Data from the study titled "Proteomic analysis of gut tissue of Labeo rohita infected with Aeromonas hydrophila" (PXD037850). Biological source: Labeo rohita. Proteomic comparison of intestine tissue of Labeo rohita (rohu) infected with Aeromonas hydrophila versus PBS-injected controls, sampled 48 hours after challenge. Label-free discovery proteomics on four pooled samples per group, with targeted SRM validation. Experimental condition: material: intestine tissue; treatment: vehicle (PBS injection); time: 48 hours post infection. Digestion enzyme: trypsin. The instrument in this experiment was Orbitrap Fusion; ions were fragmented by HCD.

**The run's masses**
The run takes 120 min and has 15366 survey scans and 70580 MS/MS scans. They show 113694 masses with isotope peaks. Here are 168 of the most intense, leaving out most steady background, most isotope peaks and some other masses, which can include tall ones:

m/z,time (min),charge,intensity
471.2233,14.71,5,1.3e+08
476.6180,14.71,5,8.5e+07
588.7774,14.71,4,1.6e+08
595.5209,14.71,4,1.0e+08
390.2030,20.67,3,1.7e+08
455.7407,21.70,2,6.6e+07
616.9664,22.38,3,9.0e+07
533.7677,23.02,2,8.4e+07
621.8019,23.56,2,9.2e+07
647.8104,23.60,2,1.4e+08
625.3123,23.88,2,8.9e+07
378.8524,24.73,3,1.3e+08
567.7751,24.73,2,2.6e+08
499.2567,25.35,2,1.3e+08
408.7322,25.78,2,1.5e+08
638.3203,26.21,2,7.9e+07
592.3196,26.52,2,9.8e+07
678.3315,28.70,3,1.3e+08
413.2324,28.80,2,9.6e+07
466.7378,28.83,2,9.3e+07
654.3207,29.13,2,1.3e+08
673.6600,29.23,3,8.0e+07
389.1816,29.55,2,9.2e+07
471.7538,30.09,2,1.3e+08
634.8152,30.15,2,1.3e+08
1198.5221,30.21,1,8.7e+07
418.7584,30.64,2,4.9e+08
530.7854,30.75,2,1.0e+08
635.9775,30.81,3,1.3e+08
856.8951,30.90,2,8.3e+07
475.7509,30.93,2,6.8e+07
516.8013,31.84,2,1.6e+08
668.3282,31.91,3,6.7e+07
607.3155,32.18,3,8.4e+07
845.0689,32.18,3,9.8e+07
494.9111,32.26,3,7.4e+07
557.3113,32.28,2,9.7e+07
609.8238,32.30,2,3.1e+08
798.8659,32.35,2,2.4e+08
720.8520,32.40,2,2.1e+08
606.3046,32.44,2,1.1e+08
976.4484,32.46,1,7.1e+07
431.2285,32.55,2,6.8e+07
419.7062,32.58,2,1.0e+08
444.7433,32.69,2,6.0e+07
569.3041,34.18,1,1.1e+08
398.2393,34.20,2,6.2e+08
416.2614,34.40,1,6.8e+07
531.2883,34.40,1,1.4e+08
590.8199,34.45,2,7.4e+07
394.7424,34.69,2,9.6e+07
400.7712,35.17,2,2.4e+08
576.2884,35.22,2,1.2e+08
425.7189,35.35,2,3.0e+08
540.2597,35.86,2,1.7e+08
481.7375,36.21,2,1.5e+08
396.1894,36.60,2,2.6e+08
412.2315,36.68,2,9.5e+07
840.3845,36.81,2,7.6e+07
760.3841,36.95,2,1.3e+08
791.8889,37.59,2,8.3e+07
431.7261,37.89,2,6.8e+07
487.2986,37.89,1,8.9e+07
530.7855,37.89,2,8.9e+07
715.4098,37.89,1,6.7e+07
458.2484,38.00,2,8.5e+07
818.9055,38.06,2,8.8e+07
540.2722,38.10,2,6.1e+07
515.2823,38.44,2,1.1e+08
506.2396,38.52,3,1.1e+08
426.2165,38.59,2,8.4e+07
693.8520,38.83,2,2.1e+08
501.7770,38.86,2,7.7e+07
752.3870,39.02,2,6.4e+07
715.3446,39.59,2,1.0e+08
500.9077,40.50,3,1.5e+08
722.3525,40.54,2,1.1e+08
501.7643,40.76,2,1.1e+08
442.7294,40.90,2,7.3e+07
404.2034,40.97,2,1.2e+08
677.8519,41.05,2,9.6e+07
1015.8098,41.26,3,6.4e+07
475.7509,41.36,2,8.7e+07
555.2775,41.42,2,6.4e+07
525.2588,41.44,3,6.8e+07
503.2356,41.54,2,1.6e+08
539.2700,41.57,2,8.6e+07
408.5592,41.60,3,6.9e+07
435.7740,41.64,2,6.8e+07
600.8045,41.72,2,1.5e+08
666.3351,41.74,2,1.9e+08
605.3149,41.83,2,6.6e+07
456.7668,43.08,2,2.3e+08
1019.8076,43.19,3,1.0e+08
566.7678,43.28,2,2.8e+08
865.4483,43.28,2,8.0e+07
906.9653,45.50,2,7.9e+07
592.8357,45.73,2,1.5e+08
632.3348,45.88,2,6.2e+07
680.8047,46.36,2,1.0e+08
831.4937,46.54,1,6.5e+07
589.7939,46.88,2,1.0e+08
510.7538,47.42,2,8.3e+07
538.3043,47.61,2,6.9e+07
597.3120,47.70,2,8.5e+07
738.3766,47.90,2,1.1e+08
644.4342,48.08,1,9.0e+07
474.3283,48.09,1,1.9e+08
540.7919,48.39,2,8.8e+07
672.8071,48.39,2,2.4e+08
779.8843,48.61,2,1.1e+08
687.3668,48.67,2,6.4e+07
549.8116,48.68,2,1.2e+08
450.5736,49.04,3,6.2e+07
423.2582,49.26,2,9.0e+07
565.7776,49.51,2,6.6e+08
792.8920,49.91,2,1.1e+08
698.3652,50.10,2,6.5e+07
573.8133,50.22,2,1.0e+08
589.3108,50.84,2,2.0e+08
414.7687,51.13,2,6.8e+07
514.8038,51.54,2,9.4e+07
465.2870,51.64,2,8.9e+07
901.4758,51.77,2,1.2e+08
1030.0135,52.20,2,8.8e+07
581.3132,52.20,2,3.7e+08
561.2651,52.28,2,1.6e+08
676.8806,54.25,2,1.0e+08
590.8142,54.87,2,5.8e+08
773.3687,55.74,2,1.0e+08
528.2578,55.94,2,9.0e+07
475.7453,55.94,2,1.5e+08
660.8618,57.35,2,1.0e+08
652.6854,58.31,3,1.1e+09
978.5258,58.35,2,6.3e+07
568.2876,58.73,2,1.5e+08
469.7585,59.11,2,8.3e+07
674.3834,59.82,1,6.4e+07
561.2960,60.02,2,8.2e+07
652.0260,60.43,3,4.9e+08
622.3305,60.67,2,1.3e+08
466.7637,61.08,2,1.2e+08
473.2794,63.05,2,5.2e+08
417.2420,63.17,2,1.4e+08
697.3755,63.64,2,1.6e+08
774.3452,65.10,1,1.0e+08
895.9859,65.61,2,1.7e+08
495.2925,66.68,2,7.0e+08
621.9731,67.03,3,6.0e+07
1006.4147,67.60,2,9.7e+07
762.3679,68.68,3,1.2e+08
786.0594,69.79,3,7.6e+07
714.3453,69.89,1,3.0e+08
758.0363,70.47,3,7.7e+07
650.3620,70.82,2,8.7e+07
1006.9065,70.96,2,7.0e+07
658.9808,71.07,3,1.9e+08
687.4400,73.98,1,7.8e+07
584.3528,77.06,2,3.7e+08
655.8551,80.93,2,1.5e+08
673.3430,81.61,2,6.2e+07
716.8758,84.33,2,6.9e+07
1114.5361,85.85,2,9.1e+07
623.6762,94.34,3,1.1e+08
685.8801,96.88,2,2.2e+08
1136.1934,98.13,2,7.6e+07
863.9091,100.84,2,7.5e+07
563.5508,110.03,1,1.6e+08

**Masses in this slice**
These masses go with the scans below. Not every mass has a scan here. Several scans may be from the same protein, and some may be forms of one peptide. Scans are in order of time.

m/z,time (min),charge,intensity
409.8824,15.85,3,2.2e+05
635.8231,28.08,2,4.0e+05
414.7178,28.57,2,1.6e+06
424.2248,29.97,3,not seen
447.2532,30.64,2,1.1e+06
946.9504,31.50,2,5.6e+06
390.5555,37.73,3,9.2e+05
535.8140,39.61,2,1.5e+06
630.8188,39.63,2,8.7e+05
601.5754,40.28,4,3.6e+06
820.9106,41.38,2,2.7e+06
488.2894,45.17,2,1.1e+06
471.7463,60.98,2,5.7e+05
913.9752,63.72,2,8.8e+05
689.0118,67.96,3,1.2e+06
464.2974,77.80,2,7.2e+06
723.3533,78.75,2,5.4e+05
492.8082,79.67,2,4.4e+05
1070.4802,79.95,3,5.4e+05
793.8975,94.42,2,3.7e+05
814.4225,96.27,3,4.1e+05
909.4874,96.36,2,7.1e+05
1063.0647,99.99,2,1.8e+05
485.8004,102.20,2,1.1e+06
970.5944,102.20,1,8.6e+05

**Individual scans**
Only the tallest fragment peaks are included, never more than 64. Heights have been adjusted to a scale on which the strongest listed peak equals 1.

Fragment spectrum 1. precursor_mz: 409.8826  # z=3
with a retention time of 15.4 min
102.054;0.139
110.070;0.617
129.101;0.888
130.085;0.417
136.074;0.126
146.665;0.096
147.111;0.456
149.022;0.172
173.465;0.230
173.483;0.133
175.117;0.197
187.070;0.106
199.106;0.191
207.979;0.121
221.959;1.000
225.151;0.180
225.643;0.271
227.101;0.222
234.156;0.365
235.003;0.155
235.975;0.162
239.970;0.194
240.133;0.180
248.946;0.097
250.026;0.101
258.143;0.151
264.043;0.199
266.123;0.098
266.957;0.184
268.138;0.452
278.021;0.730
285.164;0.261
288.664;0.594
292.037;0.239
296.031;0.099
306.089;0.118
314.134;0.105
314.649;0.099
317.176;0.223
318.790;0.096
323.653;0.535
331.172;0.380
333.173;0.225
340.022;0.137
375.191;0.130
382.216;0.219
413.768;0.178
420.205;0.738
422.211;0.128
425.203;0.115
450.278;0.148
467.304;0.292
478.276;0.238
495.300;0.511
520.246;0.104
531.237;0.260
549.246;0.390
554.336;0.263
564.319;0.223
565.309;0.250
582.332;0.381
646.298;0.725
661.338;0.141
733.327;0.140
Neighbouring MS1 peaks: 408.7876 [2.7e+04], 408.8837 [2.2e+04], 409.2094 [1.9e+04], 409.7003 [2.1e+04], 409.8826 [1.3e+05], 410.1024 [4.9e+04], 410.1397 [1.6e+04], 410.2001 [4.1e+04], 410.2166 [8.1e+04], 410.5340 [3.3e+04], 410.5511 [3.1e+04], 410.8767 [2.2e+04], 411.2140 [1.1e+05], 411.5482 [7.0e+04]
Identified fragments: y1+ = 147.111 | y3+ = 333.173 | y4+ = 420.205 | y5+ = 549.246 | y6+ = 646.298 | y6++ = 323.653 | y7+ = 733.327 | b2+ = 285.164 | b3+ = 382.216 | b4+ = 495.300 | b5+ = 582.332 | y1-H2O+ = 129.101 | y1-NH3+ = 130.085 | y2-H2O+ = 258.143 | y5-H2O+ = 531.237 | y5-H2O++ = 266.123 | y6-H2O++ = 314.649 | b2-NH3+ = 268.138 | b4-NH3+ = 478.276 | b5-H2O+ = 564.319 | b5-NH3+ = 565.309 | a4+ = 467.304 | a5+ = 554.336 | internal SPE = 314.134 | immonium E = 102.054
Sequence: QRPISPESGEK
How sure: confident

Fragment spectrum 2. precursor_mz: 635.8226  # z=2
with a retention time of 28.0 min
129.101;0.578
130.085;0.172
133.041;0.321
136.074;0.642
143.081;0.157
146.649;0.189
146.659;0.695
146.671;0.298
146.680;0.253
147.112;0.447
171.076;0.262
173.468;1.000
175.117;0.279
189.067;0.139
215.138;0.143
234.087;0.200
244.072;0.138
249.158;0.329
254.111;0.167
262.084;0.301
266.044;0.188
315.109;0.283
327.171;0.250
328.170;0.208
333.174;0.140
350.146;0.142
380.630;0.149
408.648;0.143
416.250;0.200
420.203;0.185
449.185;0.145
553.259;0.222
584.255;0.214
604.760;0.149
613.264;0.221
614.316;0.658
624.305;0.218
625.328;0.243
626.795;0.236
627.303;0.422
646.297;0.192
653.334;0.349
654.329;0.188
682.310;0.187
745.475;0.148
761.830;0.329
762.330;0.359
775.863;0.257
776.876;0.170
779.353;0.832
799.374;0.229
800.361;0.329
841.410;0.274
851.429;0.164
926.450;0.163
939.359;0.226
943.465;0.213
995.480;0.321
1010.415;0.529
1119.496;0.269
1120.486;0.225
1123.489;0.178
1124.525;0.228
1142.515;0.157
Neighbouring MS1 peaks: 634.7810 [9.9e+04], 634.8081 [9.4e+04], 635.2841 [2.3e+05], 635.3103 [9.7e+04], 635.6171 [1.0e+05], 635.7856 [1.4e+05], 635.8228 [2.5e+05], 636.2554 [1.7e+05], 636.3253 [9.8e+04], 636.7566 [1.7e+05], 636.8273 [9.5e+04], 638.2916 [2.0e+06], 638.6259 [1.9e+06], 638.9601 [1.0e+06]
Relative to scan 1, this peptide measures about 43.00 Da heavier. Recurring here: that scan's y1+, y3+, y4+ and y6+. Moved by the same mass: that scan's b2+ to 328.170.
Identified fragments: y1+ = 147.112 | y3+ = 333.174 | y4+ = 420.203 | y6+ = 646.297 | y9+ = 943.465 | b2+ = 328.170 | b7+ = 851.429 | b9+ = 995.480 | b10+ = 1124.525 | y1-H2O+ = 129.101 | y1-NH3+ = 130.085 | p-NH3++ = 627.303
Sequence: [Carbamyl]-QRPISPESGEK
How sure: leaning

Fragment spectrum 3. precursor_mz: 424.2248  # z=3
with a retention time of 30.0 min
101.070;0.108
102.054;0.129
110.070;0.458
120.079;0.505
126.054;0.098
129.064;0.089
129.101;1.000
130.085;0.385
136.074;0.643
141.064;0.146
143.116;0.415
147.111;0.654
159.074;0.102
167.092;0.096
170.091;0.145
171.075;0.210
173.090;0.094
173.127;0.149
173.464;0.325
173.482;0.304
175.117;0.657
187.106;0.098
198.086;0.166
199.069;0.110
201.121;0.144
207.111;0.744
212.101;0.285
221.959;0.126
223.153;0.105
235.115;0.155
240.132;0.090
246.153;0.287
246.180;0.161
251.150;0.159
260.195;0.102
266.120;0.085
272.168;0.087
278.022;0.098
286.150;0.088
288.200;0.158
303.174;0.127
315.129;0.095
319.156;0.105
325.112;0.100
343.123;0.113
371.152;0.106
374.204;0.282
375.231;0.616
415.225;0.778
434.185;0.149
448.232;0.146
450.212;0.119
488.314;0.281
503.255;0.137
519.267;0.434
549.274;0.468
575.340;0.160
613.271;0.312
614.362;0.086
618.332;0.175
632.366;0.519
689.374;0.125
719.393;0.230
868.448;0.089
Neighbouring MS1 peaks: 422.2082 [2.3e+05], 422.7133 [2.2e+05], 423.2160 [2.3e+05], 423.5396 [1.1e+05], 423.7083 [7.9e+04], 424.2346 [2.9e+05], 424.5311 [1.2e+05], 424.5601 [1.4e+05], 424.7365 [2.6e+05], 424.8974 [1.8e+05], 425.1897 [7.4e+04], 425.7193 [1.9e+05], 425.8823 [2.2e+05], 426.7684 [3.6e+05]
Identified fragments: -
Sequence: none found

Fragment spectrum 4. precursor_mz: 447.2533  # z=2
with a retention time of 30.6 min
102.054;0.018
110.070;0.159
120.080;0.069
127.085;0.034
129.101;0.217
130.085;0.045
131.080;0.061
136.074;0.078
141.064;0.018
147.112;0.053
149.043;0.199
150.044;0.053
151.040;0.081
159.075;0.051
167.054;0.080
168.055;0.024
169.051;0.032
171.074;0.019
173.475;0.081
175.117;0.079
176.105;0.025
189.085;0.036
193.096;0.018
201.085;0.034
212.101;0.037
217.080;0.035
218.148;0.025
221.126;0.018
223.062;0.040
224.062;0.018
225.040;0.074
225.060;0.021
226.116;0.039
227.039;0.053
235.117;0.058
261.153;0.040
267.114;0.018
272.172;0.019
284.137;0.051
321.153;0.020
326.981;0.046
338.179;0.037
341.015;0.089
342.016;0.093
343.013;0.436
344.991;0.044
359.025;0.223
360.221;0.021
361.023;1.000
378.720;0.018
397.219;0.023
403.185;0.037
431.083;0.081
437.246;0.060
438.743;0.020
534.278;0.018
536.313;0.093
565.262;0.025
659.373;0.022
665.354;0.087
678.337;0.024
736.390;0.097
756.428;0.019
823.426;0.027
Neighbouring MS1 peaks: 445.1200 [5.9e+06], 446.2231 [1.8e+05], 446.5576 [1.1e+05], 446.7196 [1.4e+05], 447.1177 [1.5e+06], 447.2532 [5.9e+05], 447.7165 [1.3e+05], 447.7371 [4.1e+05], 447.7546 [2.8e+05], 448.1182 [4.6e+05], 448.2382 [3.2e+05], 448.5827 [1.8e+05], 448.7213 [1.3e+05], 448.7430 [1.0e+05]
Identified fragments: y1+ = 147.112 | y2+ = 261.153 | y3+ = 360.221 | y6+ = 756.428 | y6++ = 378.720 | b2+ = 235.117 | b4+ = 534.278 | y1-H2O+ = 129.101 | y1-NH3+ = 130.085 | b3-H2O+ = 403.185 | immonium H = 110.070
Sequence: HPWIVNK
How sure: fairly confident
Likely co-fragmented peptide: ASAEVVYR (2+, m/z 447.74): b2+ = 159.075 | y1+ = 175.117 | y2+ = 338.179 | y3+ = 437.246 | y4+ = 536.313 | y5+ = 665.354 | y6+ = 736.390 | y7+ = 823.426

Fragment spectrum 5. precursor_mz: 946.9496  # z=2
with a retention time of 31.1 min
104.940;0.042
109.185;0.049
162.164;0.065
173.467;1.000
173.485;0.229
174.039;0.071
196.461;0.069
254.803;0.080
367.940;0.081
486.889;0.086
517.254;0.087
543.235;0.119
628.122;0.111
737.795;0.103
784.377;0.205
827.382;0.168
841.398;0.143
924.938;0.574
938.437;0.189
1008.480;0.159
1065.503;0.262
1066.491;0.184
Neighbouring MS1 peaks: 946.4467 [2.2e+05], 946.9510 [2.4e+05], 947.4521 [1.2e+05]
Identified fragments: -
Sequence: no reliable match

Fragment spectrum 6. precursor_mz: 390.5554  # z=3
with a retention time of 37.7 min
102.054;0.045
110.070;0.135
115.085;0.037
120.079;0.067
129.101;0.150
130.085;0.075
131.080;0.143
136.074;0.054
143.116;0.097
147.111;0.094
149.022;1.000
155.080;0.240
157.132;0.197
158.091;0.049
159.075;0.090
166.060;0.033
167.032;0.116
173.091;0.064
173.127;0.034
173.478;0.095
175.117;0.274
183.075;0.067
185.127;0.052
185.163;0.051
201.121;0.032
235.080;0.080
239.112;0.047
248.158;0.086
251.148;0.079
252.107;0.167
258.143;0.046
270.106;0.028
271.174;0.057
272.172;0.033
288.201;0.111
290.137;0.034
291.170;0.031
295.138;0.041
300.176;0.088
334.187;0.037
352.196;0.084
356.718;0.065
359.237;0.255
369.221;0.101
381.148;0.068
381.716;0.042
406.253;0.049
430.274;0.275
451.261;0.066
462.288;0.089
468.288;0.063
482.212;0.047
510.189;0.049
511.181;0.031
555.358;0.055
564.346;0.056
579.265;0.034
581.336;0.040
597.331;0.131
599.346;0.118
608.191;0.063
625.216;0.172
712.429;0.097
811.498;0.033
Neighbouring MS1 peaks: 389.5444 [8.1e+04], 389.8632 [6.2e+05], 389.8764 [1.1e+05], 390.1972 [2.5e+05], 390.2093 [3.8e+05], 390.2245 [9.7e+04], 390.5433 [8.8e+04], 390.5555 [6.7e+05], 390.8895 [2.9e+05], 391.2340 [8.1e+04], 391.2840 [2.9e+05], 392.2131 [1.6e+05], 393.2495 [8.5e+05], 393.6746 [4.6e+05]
Identified fragments: y1+ = 147.111 | y2+ = 248.158 | y4+ = 462.288 | y5+ = 599.346 | y5++ = 300.176 | y6+ = 712.429 | y6++ = 356.718 | y7+ = 811.498 | y7++ = 406.253 | y1-H2O+ = 129.101 | y1-NH3+ = 130.085 | y5-H2O+ = 581.336 | y5-H2O++ = 291.170 | b2-H2O+ = 183.075 | b3-H2O+ = 270.106 | a1+ = 102.054 | a2+ = 173.091 | immonium H = 110.070
Sequence: EASAVLHTITK
How sure: confident
Likely co-fragmented peptide: NHEEDLAALR (3+, m/z 389.86): y1+ = 175.117 | b2+ = 252.107 | y2+ = 288.201 | y3+ = 359.237 | b3+ = 381.148 | y4+ = 430.274 | b4+ = 510.189 | b5+ = 625.216

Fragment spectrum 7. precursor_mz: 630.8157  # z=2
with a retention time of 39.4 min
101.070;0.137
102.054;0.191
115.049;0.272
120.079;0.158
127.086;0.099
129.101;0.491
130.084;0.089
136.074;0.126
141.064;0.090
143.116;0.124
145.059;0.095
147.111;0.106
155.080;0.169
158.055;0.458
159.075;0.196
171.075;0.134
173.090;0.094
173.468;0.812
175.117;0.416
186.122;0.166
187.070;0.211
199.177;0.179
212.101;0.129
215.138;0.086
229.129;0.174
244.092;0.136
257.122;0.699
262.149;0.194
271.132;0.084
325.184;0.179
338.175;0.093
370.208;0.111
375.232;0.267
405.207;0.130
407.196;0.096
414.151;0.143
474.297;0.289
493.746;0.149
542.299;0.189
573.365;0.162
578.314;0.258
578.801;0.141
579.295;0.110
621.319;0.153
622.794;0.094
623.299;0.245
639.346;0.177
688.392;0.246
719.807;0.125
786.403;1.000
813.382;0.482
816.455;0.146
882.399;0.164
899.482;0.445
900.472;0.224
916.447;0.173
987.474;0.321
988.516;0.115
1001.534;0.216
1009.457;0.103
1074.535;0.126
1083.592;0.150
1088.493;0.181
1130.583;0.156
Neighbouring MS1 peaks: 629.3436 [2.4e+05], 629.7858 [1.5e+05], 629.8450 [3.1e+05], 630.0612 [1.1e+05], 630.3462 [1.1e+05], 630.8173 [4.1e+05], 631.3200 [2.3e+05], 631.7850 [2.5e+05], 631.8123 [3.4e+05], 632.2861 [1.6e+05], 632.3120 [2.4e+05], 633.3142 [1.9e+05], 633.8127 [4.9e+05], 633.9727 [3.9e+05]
Identified fragments: y1+ = 175.117 | y2+ = 262.149 | y3+ = 375.232 | y4+ = 474.297 | y5+ = 573.365 | y6+ = 688.392 | y7+ = 816.455 | y10+ = 1074.535 | b2+ = 187.070 | a2+ = 159.075 | immonium Q = 101.070
Sequence: DASGNQDVVISR
How sure: confident

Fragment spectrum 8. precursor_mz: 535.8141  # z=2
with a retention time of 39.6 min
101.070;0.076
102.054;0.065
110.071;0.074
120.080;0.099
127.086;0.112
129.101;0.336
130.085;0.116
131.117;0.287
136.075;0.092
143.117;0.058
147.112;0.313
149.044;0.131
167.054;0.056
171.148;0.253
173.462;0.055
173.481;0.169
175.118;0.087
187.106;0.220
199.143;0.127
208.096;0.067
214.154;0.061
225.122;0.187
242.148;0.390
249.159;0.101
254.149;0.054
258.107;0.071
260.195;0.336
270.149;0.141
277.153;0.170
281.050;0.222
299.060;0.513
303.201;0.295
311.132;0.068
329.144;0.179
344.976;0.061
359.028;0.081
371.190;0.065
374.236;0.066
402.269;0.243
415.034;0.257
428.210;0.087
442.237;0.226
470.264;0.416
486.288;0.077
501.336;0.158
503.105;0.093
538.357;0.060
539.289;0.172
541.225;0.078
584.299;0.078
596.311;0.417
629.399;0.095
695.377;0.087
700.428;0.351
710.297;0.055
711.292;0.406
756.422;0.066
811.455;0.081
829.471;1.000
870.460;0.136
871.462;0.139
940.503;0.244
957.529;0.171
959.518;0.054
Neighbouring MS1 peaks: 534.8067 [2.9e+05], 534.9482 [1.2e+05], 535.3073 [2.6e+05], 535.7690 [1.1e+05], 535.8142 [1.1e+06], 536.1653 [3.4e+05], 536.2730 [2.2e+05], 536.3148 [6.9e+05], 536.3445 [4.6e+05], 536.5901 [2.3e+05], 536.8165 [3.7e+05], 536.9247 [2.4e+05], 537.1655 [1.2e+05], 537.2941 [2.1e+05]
Identified fragments: y1+ = 147.112 | y3+ = 303.201 | y4+ = 402.269 | y5+ = 501.336 | y6+ = 629.399 | y7+ = 700.428 | y8+ = 829.471 | y9+ = 957.529 | b2+ = 242.148 | b3+ = 371.190 | y1-H2O+ = 129.101 | y1-NH3+ = 130.085 | y8-H2O+ = 811.455 | y9-NH3+ = 940.503 | y9-H2O++ = 470.264 | b2-NH3+ = 225.122 | a2+ = 214.154 | internal QEA-H2O = 311.132 | internal QEA = 329.144 | internal EAQV = 428.210 | immonium Q = 101.070 | immonium E = 102.054
Sequence: IQEAQVVGVK
How sure: confident

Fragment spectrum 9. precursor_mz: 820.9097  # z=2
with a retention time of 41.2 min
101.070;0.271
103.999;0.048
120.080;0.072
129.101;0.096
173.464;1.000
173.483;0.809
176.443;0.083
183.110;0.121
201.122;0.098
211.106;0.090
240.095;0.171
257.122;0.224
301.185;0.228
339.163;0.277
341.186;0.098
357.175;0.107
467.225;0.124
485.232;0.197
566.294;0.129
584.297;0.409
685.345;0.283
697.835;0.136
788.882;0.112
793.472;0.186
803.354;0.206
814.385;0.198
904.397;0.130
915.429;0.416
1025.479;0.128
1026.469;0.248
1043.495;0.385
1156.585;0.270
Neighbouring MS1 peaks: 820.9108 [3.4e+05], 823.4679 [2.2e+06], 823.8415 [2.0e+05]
Identified fragments: y3+ = 301.185 | y6+ = 584.297 | y7+ = 685.345 | y8+ = 814.385 | y9+ = 915.429 | y10+ = 1043.495 | y11+ = 1156.585 | b3+ = 357.175 | b4+ = 485.232 | y1-H2O+ = 129.101 | y6-H2O+ = 566.294 | y10-H2O+ = 1025.479 | y10-NH3+ = 1026.469 | y13-H2O++ = 697.835 | b2-H2O+ = 211.106 | b3-H2O+ = 339.163 | b4-H2O+ = 467.225 | a2+ = 201.122 | internal QQ = 257.122 | immonium Q = 101.070
Sequence: EVQQLQTETPADGPK
How sure: confident

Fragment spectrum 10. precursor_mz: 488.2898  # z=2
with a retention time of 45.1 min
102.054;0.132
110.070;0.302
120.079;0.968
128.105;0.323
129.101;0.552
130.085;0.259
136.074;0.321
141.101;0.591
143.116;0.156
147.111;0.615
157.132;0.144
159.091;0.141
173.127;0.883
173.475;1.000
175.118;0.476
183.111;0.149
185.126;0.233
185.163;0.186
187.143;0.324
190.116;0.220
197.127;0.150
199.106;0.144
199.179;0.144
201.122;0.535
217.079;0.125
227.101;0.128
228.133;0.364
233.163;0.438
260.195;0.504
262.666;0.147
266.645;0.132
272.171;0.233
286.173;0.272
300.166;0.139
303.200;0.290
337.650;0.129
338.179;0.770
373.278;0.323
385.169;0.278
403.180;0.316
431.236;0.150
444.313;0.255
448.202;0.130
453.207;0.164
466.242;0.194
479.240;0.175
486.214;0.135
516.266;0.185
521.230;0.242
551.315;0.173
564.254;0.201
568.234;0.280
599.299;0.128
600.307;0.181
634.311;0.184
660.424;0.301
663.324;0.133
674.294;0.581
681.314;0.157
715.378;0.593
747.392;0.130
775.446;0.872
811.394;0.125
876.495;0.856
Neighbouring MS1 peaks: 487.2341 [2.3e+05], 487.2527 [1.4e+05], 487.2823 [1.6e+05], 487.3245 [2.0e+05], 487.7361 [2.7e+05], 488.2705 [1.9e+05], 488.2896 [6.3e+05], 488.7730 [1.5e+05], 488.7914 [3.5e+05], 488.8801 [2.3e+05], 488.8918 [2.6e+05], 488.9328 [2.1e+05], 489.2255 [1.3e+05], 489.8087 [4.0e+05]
Identified fragments: y1+ = 147.111 | y2+ = 260.195 | y3+ = 373.278 | y6+ = 660.424 | y7+ = 775.446 | y8+ = 876.495 | b2+ = 201.122 | b4+ = 403.180 | y1-H2O+ = 129.101 | y1-NH3+ = 130.085 | b2-H2O+ = 183.111 | b4-H2O+ = 385.169 | a2+ = 173.127
Sequence: VTDSSIIIK
How sure: fairly confident

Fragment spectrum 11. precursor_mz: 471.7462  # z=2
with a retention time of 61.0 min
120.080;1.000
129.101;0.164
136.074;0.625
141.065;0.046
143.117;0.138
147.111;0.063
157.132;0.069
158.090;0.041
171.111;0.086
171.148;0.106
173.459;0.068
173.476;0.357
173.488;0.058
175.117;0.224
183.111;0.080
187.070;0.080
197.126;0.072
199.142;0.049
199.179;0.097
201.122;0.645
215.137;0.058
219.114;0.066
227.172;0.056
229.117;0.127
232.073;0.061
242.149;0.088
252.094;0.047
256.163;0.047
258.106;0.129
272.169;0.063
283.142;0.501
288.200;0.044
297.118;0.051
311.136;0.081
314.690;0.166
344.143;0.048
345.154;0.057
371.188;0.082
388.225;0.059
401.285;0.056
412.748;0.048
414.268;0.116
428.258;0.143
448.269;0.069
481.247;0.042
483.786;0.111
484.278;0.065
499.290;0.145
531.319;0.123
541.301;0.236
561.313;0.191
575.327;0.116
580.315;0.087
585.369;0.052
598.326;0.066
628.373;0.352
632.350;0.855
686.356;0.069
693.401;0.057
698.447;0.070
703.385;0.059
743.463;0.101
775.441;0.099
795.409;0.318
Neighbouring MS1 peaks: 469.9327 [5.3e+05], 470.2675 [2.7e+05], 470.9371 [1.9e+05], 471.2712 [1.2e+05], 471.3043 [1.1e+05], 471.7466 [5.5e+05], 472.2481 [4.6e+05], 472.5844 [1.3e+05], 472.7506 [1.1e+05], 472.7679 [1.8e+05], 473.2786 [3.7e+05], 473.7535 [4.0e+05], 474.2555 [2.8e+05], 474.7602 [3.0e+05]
Identified fragments: y1+ = 175.117 | y2+ = 288.200 | y3+ = 401.285 | y4+ = 561.313 | y5+ = 632.350 | y6+ = 795.409 | b2+ = 311.136 | y1-NH3+ = 158.090 | a2+ = 283.142 | internal LL-CO = 199.179 | internal LL = 227.172 | internal AC[Carbamidomethyl] = 232.073 | internal AC[Carbamidomethyl]L = 345.154 | immonium F = 120.080 | immonium Y = 136.074
Sequence: FYAC[Carbamidomethyl]LLR
How sure: confident

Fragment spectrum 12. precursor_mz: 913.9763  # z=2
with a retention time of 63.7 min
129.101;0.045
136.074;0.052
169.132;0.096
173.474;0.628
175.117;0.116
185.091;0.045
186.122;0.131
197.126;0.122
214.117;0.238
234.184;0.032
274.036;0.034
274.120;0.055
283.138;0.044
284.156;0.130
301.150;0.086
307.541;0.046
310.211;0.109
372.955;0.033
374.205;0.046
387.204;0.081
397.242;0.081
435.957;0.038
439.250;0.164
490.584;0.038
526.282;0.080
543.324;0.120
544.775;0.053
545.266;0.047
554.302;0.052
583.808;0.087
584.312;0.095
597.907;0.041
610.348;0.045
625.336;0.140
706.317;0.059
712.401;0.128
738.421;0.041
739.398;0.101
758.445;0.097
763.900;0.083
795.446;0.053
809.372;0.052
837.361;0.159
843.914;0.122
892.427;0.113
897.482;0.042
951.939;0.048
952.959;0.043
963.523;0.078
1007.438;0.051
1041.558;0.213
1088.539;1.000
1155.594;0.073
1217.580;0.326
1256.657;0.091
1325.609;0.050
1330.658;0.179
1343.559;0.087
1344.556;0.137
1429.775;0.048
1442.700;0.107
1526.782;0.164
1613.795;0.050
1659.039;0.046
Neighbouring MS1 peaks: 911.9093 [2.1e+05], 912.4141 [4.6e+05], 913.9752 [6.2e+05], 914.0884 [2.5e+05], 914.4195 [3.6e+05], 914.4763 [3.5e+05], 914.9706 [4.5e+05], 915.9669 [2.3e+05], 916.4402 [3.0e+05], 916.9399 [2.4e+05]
Identified fragments: y1+ = 175.117 | y3+ = 374.205 | y8+ = 892.427 | y10+ = 1088.539 | y10++ = 544.775 | y11+ = 1217.580 | y12+ = 1330.658 | y14+ = 1526.782 | y14++ = 763.900 | y15+ = 1613.795 | b2+ = 214.117 | b3+ = 301.150 | b6+ = 610.348 | b7+ = 739.398 | b3-H2O+ = 283.138 | a2+ = 186.122 | internal VSP = 284.156 | internal PVL = 310.211 | internal SPVL = 397.242 | internal PVLE = 439.250
Sequence: NVSPVLEPVGC[Carbamidomethyl]STLAQR
How sure: confident

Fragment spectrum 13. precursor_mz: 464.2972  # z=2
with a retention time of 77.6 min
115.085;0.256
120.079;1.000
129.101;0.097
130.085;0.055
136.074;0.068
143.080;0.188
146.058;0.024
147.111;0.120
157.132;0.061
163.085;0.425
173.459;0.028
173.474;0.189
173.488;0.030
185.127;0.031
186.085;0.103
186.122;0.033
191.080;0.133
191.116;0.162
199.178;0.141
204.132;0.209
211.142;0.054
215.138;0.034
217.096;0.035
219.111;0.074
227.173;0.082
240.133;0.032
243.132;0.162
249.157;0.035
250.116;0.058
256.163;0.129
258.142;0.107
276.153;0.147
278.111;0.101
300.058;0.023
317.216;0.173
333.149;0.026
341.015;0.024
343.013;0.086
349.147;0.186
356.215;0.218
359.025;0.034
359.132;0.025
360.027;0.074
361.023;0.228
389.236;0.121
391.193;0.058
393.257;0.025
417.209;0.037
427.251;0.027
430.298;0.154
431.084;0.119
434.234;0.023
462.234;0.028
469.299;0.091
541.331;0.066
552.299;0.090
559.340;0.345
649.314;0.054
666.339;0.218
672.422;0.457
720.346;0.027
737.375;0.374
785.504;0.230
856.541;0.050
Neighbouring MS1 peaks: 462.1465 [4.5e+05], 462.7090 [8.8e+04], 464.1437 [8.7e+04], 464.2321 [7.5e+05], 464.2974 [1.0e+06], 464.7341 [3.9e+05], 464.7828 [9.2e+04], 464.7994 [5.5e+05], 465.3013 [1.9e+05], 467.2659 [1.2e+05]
Identified fragments: y1+ = 147.111 | y2+ = 204.132 | y3+ = 317.216 | y4+ = 430.298 | y5+ = 559.340 | y6+ = 672.422 | y7+ = 785.504 | y7++ = 393.257 | y8+ = 856.541 | b2+ = 143.080 | b3+ = 256.163 | y1-H2O+ = 129.101 | y1-NH3+ = 130.085 | y2-H2O+ = 186.122 | y5-H2O+ = 541.331 | a2+ = 115.085 | internal LLE = 356.215 | internal ALLE = 427.251 | internal LLEL = 469.299
Sequence: AALLELLGK
How sure: confident

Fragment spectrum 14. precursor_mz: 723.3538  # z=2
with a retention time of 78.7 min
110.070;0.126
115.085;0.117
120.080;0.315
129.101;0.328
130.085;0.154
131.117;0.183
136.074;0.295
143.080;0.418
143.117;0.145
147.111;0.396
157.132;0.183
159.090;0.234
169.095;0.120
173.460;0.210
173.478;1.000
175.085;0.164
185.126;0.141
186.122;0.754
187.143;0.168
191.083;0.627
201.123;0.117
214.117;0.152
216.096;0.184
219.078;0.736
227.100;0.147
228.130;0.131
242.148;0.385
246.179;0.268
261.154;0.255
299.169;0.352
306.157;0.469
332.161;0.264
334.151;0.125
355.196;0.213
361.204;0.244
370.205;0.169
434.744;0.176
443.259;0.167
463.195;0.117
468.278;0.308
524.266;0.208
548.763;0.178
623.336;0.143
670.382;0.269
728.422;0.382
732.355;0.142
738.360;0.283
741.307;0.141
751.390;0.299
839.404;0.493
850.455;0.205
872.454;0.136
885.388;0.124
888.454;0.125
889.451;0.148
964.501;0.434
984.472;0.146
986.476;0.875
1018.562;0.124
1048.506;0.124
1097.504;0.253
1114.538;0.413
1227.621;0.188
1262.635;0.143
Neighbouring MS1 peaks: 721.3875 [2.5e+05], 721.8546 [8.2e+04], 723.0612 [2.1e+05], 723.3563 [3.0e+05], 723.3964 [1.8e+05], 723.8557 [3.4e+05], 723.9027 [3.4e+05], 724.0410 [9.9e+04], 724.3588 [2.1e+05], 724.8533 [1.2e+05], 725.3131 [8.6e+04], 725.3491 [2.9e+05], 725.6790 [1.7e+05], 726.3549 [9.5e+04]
Identified fragments: y1+ = 147.111 | y2+ = 246.179 | y3+ = 361.204 | y4+ = 524.266 | y5+ = 623.336 | y6+ = 738.360 | y7+ = 839.404 | y8+ = 986.476 | y9+ = 1114.538 | y10+ = 1227.621 | b2+ = 219.078 | b3+ = 332.161 | y1-H2O+ = 129.101 | y1-NH3+ = 130.085 | y9-NH3+ = 1097.504 | y9-H2O++ = 548.763 | a2+ = 191.083 | immonium F = 120.080 | immonium Y = 136.074
Sequence: SMLQFTDVYDVK
How sure: confident
Likely co-fragmented peptide: ALNALNVYDNIVK (2+, m/z 723.90): b2+ = 185.126 | b3+ = 299.169 | b4+ = 370.205 | y6+ = 751.390 | y7+ = 850.455 | y8+ = 964.501

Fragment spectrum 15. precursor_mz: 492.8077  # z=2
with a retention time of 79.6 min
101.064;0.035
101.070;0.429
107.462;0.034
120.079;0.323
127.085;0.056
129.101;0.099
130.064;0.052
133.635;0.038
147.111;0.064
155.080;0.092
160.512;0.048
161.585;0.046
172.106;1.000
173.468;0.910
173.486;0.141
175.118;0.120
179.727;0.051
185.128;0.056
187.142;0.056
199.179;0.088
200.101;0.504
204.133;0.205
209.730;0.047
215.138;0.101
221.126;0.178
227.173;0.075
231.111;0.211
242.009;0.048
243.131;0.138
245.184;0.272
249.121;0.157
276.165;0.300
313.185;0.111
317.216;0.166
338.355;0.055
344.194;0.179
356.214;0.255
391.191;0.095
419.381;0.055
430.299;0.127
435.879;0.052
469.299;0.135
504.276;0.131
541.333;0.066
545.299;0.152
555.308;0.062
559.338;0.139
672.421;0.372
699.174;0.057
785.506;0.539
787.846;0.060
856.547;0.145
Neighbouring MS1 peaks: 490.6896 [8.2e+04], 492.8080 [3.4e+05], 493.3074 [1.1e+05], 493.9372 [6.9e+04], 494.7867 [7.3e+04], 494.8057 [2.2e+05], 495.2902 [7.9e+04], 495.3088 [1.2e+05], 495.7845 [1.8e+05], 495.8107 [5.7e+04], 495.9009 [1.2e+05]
Relative to scan 13, the neutral mass is about 57.02 Da heavier. The peaks in common include scan 13's y1+, y2+, y3+, y4+, y5+, y6+, y7+ and y8+. Moved by the same mass: that scan's b2+ to 200.101, b3+ to 313.185.
Identified fragments: y1+ = 147.111 | y2+ = 204.133 | y3+ = 317.216 | y4+ = 430.299 | y5+ = 559.338 | y6+ = 672.421 | y7+ = 785.506 | y8+ = 856.547 | b2+ = 200.101 | b3+ = 313.185 | b5+ = 555.308 | y1-H2O+ = 129.101 | y5-H2O+ = 541.333 | a1+ = 101.070 | a2+ = 172.106 | internal AL = 185.128 | internal LL-CO = 199.179 | internal LE-CO = 215.138 | internal LL = 227.173 | internal LE = 243.131 | internal LLE = 356.214 | internal LLEL = 469.299
Sequence: [Carbamidomethyl]-AALLELLGK
How sure: fairly confident

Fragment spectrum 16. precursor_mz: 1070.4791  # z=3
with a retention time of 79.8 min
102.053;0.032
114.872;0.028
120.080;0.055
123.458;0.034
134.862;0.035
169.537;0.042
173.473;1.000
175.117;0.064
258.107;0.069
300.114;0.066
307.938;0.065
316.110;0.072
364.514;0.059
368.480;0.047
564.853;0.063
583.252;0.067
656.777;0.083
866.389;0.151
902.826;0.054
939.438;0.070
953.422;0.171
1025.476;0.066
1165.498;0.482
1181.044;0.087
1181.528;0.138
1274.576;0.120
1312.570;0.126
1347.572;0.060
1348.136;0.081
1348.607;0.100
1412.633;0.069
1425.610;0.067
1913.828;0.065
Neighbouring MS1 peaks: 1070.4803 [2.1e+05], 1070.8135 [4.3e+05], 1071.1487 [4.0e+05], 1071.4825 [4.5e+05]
Identified fragments: y1+ = 175.117 | y8+ = 866.389 | y9+ = 953.422 | y11+ = 1165.498 | y11++ = 583.252 | y12+ = 1312.570 | y12++ = 656.777 | y21++ = 1181.044 | b3+ = 258.107 | internal PDS = 300.114 | internal GEE = 316.110 | immonium E = 102.053 | immonium F = 120.080
Sequence: AGEEEFWANQHPQPYLFPDSPGGTSYER
How sure: fairly confident

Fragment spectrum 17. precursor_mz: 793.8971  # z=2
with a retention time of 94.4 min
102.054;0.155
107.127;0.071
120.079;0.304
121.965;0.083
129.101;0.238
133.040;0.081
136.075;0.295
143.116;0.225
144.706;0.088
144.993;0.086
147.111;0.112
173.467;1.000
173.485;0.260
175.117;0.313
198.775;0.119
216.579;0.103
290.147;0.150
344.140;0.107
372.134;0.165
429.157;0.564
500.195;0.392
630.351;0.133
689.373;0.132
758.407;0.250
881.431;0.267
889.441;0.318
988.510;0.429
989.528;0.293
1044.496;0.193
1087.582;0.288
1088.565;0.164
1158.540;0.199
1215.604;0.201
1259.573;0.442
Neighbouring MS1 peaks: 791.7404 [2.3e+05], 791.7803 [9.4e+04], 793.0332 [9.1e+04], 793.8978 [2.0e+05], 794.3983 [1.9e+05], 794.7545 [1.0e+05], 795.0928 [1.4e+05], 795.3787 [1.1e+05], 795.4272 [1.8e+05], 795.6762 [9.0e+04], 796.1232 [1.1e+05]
Identified fragments: y1+ = 175.117 | y2+ = 290.147 | y5+ = 630.351 | y6+ = 758.407 | y7+ = 889.441 | y8+ = 988.510 | y9+ = 1087.582 | b3+ = 372.134 | b4+ = 429.157 | b5+ = 500.195 | a3+ = 344.140 | immonium E = 102.054
Sequence: [Acetyl]-AEEGAVVMQQIVDR
How sure: confident

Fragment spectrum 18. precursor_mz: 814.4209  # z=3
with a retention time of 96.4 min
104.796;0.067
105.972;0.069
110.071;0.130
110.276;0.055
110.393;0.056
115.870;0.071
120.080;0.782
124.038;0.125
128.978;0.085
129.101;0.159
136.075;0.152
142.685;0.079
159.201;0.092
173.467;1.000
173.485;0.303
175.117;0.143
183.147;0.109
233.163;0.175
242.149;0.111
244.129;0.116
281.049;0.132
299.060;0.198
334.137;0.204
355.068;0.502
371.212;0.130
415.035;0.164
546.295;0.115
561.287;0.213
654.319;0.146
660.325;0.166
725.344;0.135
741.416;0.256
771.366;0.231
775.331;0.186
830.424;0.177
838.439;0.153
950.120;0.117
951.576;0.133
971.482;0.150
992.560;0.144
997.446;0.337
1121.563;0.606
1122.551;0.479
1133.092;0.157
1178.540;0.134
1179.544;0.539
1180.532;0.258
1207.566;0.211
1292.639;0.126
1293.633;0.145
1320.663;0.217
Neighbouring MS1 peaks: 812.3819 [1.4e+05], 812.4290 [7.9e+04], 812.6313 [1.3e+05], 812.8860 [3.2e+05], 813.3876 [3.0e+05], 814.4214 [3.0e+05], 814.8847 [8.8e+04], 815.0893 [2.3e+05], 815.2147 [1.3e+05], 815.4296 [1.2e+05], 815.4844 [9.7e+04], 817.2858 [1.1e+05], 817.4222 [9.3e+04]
Identified fragments: y1+ = 175.117 | y5+ = 654.319 | y6+ = 725.344 | y7+ = 838.439 | y9+ = 1121.563 | y9++ = 561.287 | b7+ = 771.366 | b9+ = 997.446 | b11+ = 1207.566 | b12+ = 1320.663 | immonium Y = 136.075
Sequence: DRGEAEIPEPLLPWLASQYTR
How sure: fairly confident

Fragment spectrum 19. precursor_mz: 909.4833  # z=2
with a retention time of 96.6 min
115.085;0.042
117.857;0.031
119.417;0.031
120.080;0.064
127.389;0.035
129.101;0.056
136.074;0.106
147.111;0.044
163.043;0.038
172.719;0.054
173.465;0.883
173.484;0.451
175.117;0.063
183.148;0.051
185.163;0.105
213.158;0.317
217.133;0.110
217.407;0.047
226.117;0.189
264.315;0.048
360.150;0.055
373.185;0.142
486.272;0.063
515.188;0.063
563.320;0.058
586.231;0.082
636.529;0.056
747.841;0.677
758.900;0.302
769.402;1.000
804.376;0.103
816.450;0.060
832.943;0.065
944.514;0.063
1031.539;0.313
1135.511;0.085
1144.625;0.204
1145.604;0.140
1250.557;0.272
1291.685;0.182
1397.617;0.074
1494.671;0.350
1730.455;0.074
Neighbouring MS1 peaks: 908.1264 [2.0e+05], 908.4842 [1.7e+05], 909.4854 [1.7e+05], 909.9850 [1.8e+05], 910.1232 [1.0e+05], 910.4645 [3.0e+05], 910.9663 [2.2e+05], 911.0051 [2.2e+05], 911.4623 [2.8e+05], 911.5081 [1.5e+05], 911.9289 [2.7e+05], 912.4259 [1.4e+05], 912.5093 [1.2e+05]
Identified fragments: y1+ = 175.117 | y7+ = 816.450 | y8+ = 944.514 | y9+ = 1031.539 | y10+ = 1144.625 | y11+ = 1291.685 | y13++ = 758.900 | b7-H2O+ = 769.402 | internal PQF = 373.185 | immonium F = 120.080
Sequence: LGMPQFLSQEAQSLLR
How sure: fairly confident

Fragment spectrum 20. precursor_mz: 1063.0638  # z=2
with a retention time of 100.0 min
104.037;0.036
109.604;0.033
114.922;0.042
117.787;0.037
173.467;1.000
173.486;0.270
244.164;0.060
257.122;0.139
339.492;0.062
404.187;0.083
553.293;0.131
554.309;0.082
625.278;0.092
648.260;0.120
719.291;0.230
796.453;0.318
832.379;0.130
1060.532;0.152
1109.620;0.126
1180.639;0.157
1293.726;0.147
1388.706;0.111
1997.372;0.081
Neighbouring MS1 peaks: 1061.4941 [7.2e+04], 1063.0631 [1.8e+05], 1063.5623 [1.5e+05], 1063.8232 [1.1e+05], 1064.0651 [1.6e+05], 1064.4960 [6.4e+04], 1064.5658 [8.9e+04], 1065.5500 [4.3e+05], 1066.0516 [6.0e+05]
Identified fragments: y2+ = 244.164 | y7+ = 796.453 | y10+ = 1109.620 | y11+ = 1180.639 | y12+ = 1293.726 | b2+ = 257.122 | b3+ = 404.187 | b5+ = 648.260 | b6+ = 719.291 | b7+ = 832.379 | internal PPETK = 553.293
Sequence: [Carbamyl]-NVFDEAILAALEPPETKPK
How sure: fairly confident

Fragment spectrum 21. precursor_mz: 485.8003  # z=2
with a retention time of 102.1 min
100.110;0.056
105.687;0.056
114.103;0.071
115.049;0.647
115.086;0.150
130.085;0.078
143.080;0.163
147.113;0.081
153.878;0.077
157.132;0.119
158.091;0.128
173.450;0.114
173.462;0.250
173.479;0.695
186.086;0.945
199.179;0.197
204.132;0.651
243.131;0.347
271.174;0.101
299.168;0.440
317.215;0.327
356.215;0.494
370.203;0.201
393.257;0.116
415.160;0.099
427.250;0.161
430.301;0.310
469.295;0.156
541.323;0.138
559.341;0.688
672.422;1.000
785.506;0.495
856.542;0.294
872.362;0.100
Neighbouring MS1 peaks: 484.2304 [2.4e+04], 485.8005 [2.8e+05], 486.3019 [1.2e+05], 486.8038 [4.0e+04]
Relative to scan 15, the neutral mass is about 14.01 Da lighter. The peaks in common include scan 15's y1+, y2+, y3+, y4+, y5+, y6+, y7+ and y8+. Shifted by that mass: scan 15's b2+ to 186.086, b3+ to 299.168.
Identified fragments: y1+ = 147.113 | y2+ = 204.132 | y3+ = 317.215 | y4+ = 430.301 | y5+ = 559.341 | y6+ = 672.422 | y7+ = 785.506 | y7++ = 393.257 | y8+ = 856.542 | b1+ = 115.049 | b2+ = 186.086 | b3+ = 299.168 | y1-NH3+ = 130.085 | a2+ = 158.091 | a3+ = 271.174 | internal LE = 243.131 | internal LLE = 356.215 | internal ALLE = 427.250 | internal LLEL = 469.295
Sequence: [Carbamyl]-AALLELLGK
How sure: fairly confident

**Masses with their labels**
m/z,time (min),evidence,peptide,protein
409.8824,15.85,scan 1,QRPISPESGEK,a variant or close relative of Cell division control protein 42 homolog (A0A498MTB3)
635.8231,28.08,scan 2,[Carbamyl]-QRPISPESGEK (uncertain),"a variant or close relative of Cell division control protein 42 homolog (A0A498MTB3), if the peptide is right"
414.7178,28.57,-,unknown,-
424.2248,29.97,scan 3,unknown,-
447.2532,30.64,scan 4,HPWIVNK,non-specific serine/threonine protein kinase (A0A498NJP2)
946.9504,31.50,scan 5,unknown,-
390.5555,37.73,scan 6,EASAVLHTITK,non-specific serine/threonine protein kinase (A0A498NJP2)
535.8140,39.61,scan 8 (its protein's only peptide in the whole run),IQEAQVVGVK,Acyl-synthetase family member mitochondrial (A0A498LNB8) (rests on one peptide)
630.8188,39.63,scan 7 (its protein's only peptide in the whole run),DASGNQDVVISR,Retinol dehydrogenase 12-like protein (A0A498N171) (rests on one peptide)
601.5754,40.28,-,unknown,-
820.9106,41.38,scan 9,EVQQLQTETPADGPK,Zinc finger BED domain-containing 4-like protein (A0A498LZ21)
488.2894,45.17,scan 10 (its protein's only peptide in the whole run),VTDSSIIIK,F-box only 50 (A0A498LE53) (rests on one peptide)
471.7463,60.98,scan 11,FYAC[Carbamidomethyl]LLR,Zinc finger BED domain-containing 4-like protein (A0A498LZ21)
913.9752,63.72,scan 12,NVSPVLEPVGC[Carbamidomethyl]STLAQR,non-specific serine/threonine protein kinase (A0A498NJP2)
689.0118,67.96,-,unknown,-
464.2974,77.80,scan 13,AALLELLGK,Small ribosomal subunit protein eS25 (A0A498NL90)
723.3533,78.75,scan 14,SMLQFTDVYDVK,non-specific serine/threonine protein kinase (A0A498NJP2)
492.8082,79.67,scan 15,[Carbamidomethyl]-AALLELLGK,Small ribosomal subunit protein eS25 (A0A498NL90)
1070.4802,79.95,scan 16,AGEEEFWANQHPQPYLFPDSPGGTSYER,Zinc finger BED domain-containing 4-like protein (A0A498LZ21)
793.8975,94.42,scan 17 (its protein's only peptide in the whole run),[Acetyl]-AEEGAVVMQQIVDR,E3 ubiquitin-protein ligase MARCHF5 (A0A498LYJ7) (rests on one peptide)
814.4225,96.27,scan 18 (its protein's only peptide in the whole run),DRGEAEIPEPLLPWLASQYTR,SUN domain-containing 1-like protein (A0A498NTM2) (rests on one peptide)
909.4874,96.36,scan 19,LGMPQFLSQEAQSLLR,non-specific serine/threonine protein kinase (A0A498NJP2)
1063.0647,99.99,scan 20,[Carbamyl]-NVFDEAILAALEPPETKPK,a variant or close relative of Cell division control protein 42 homolog (A0A498MTB3)
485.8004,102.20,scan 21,[Carbamyl]-AALLELLGK,Small ribosomal subunit protein eS25 (A0A498NL90)
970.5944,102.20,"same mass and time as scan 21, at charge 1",[Carbamyl]-AALLELLGK,Small ribosomal subunit protein eS25 (A0A498NL90)

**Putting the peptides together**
- Scans 1 and 20: 2 peptides of Cell division control protein 42 homolog (ROHU_006490, A0A498MTB3) or of its close relatives. Scan 2 may belong here too.
- Scans 4, 6, 12, 14 and 19: 5 peptides of non-specific serine/threonine protein kinase (ROHU_016500, A0A498NJP2). These scans cover residues 225-240, 356-367, 457-467, 564-570 and 601-617 of its 628 residues.
- Scans 9, 11 and 16: 3 peptides of Zinc finger BED domain-containing 4-like protein (ROHU_009680, A0A498LZ21). These scans cover residues 623-629, 650-677 and 720-734 of its 763 residues.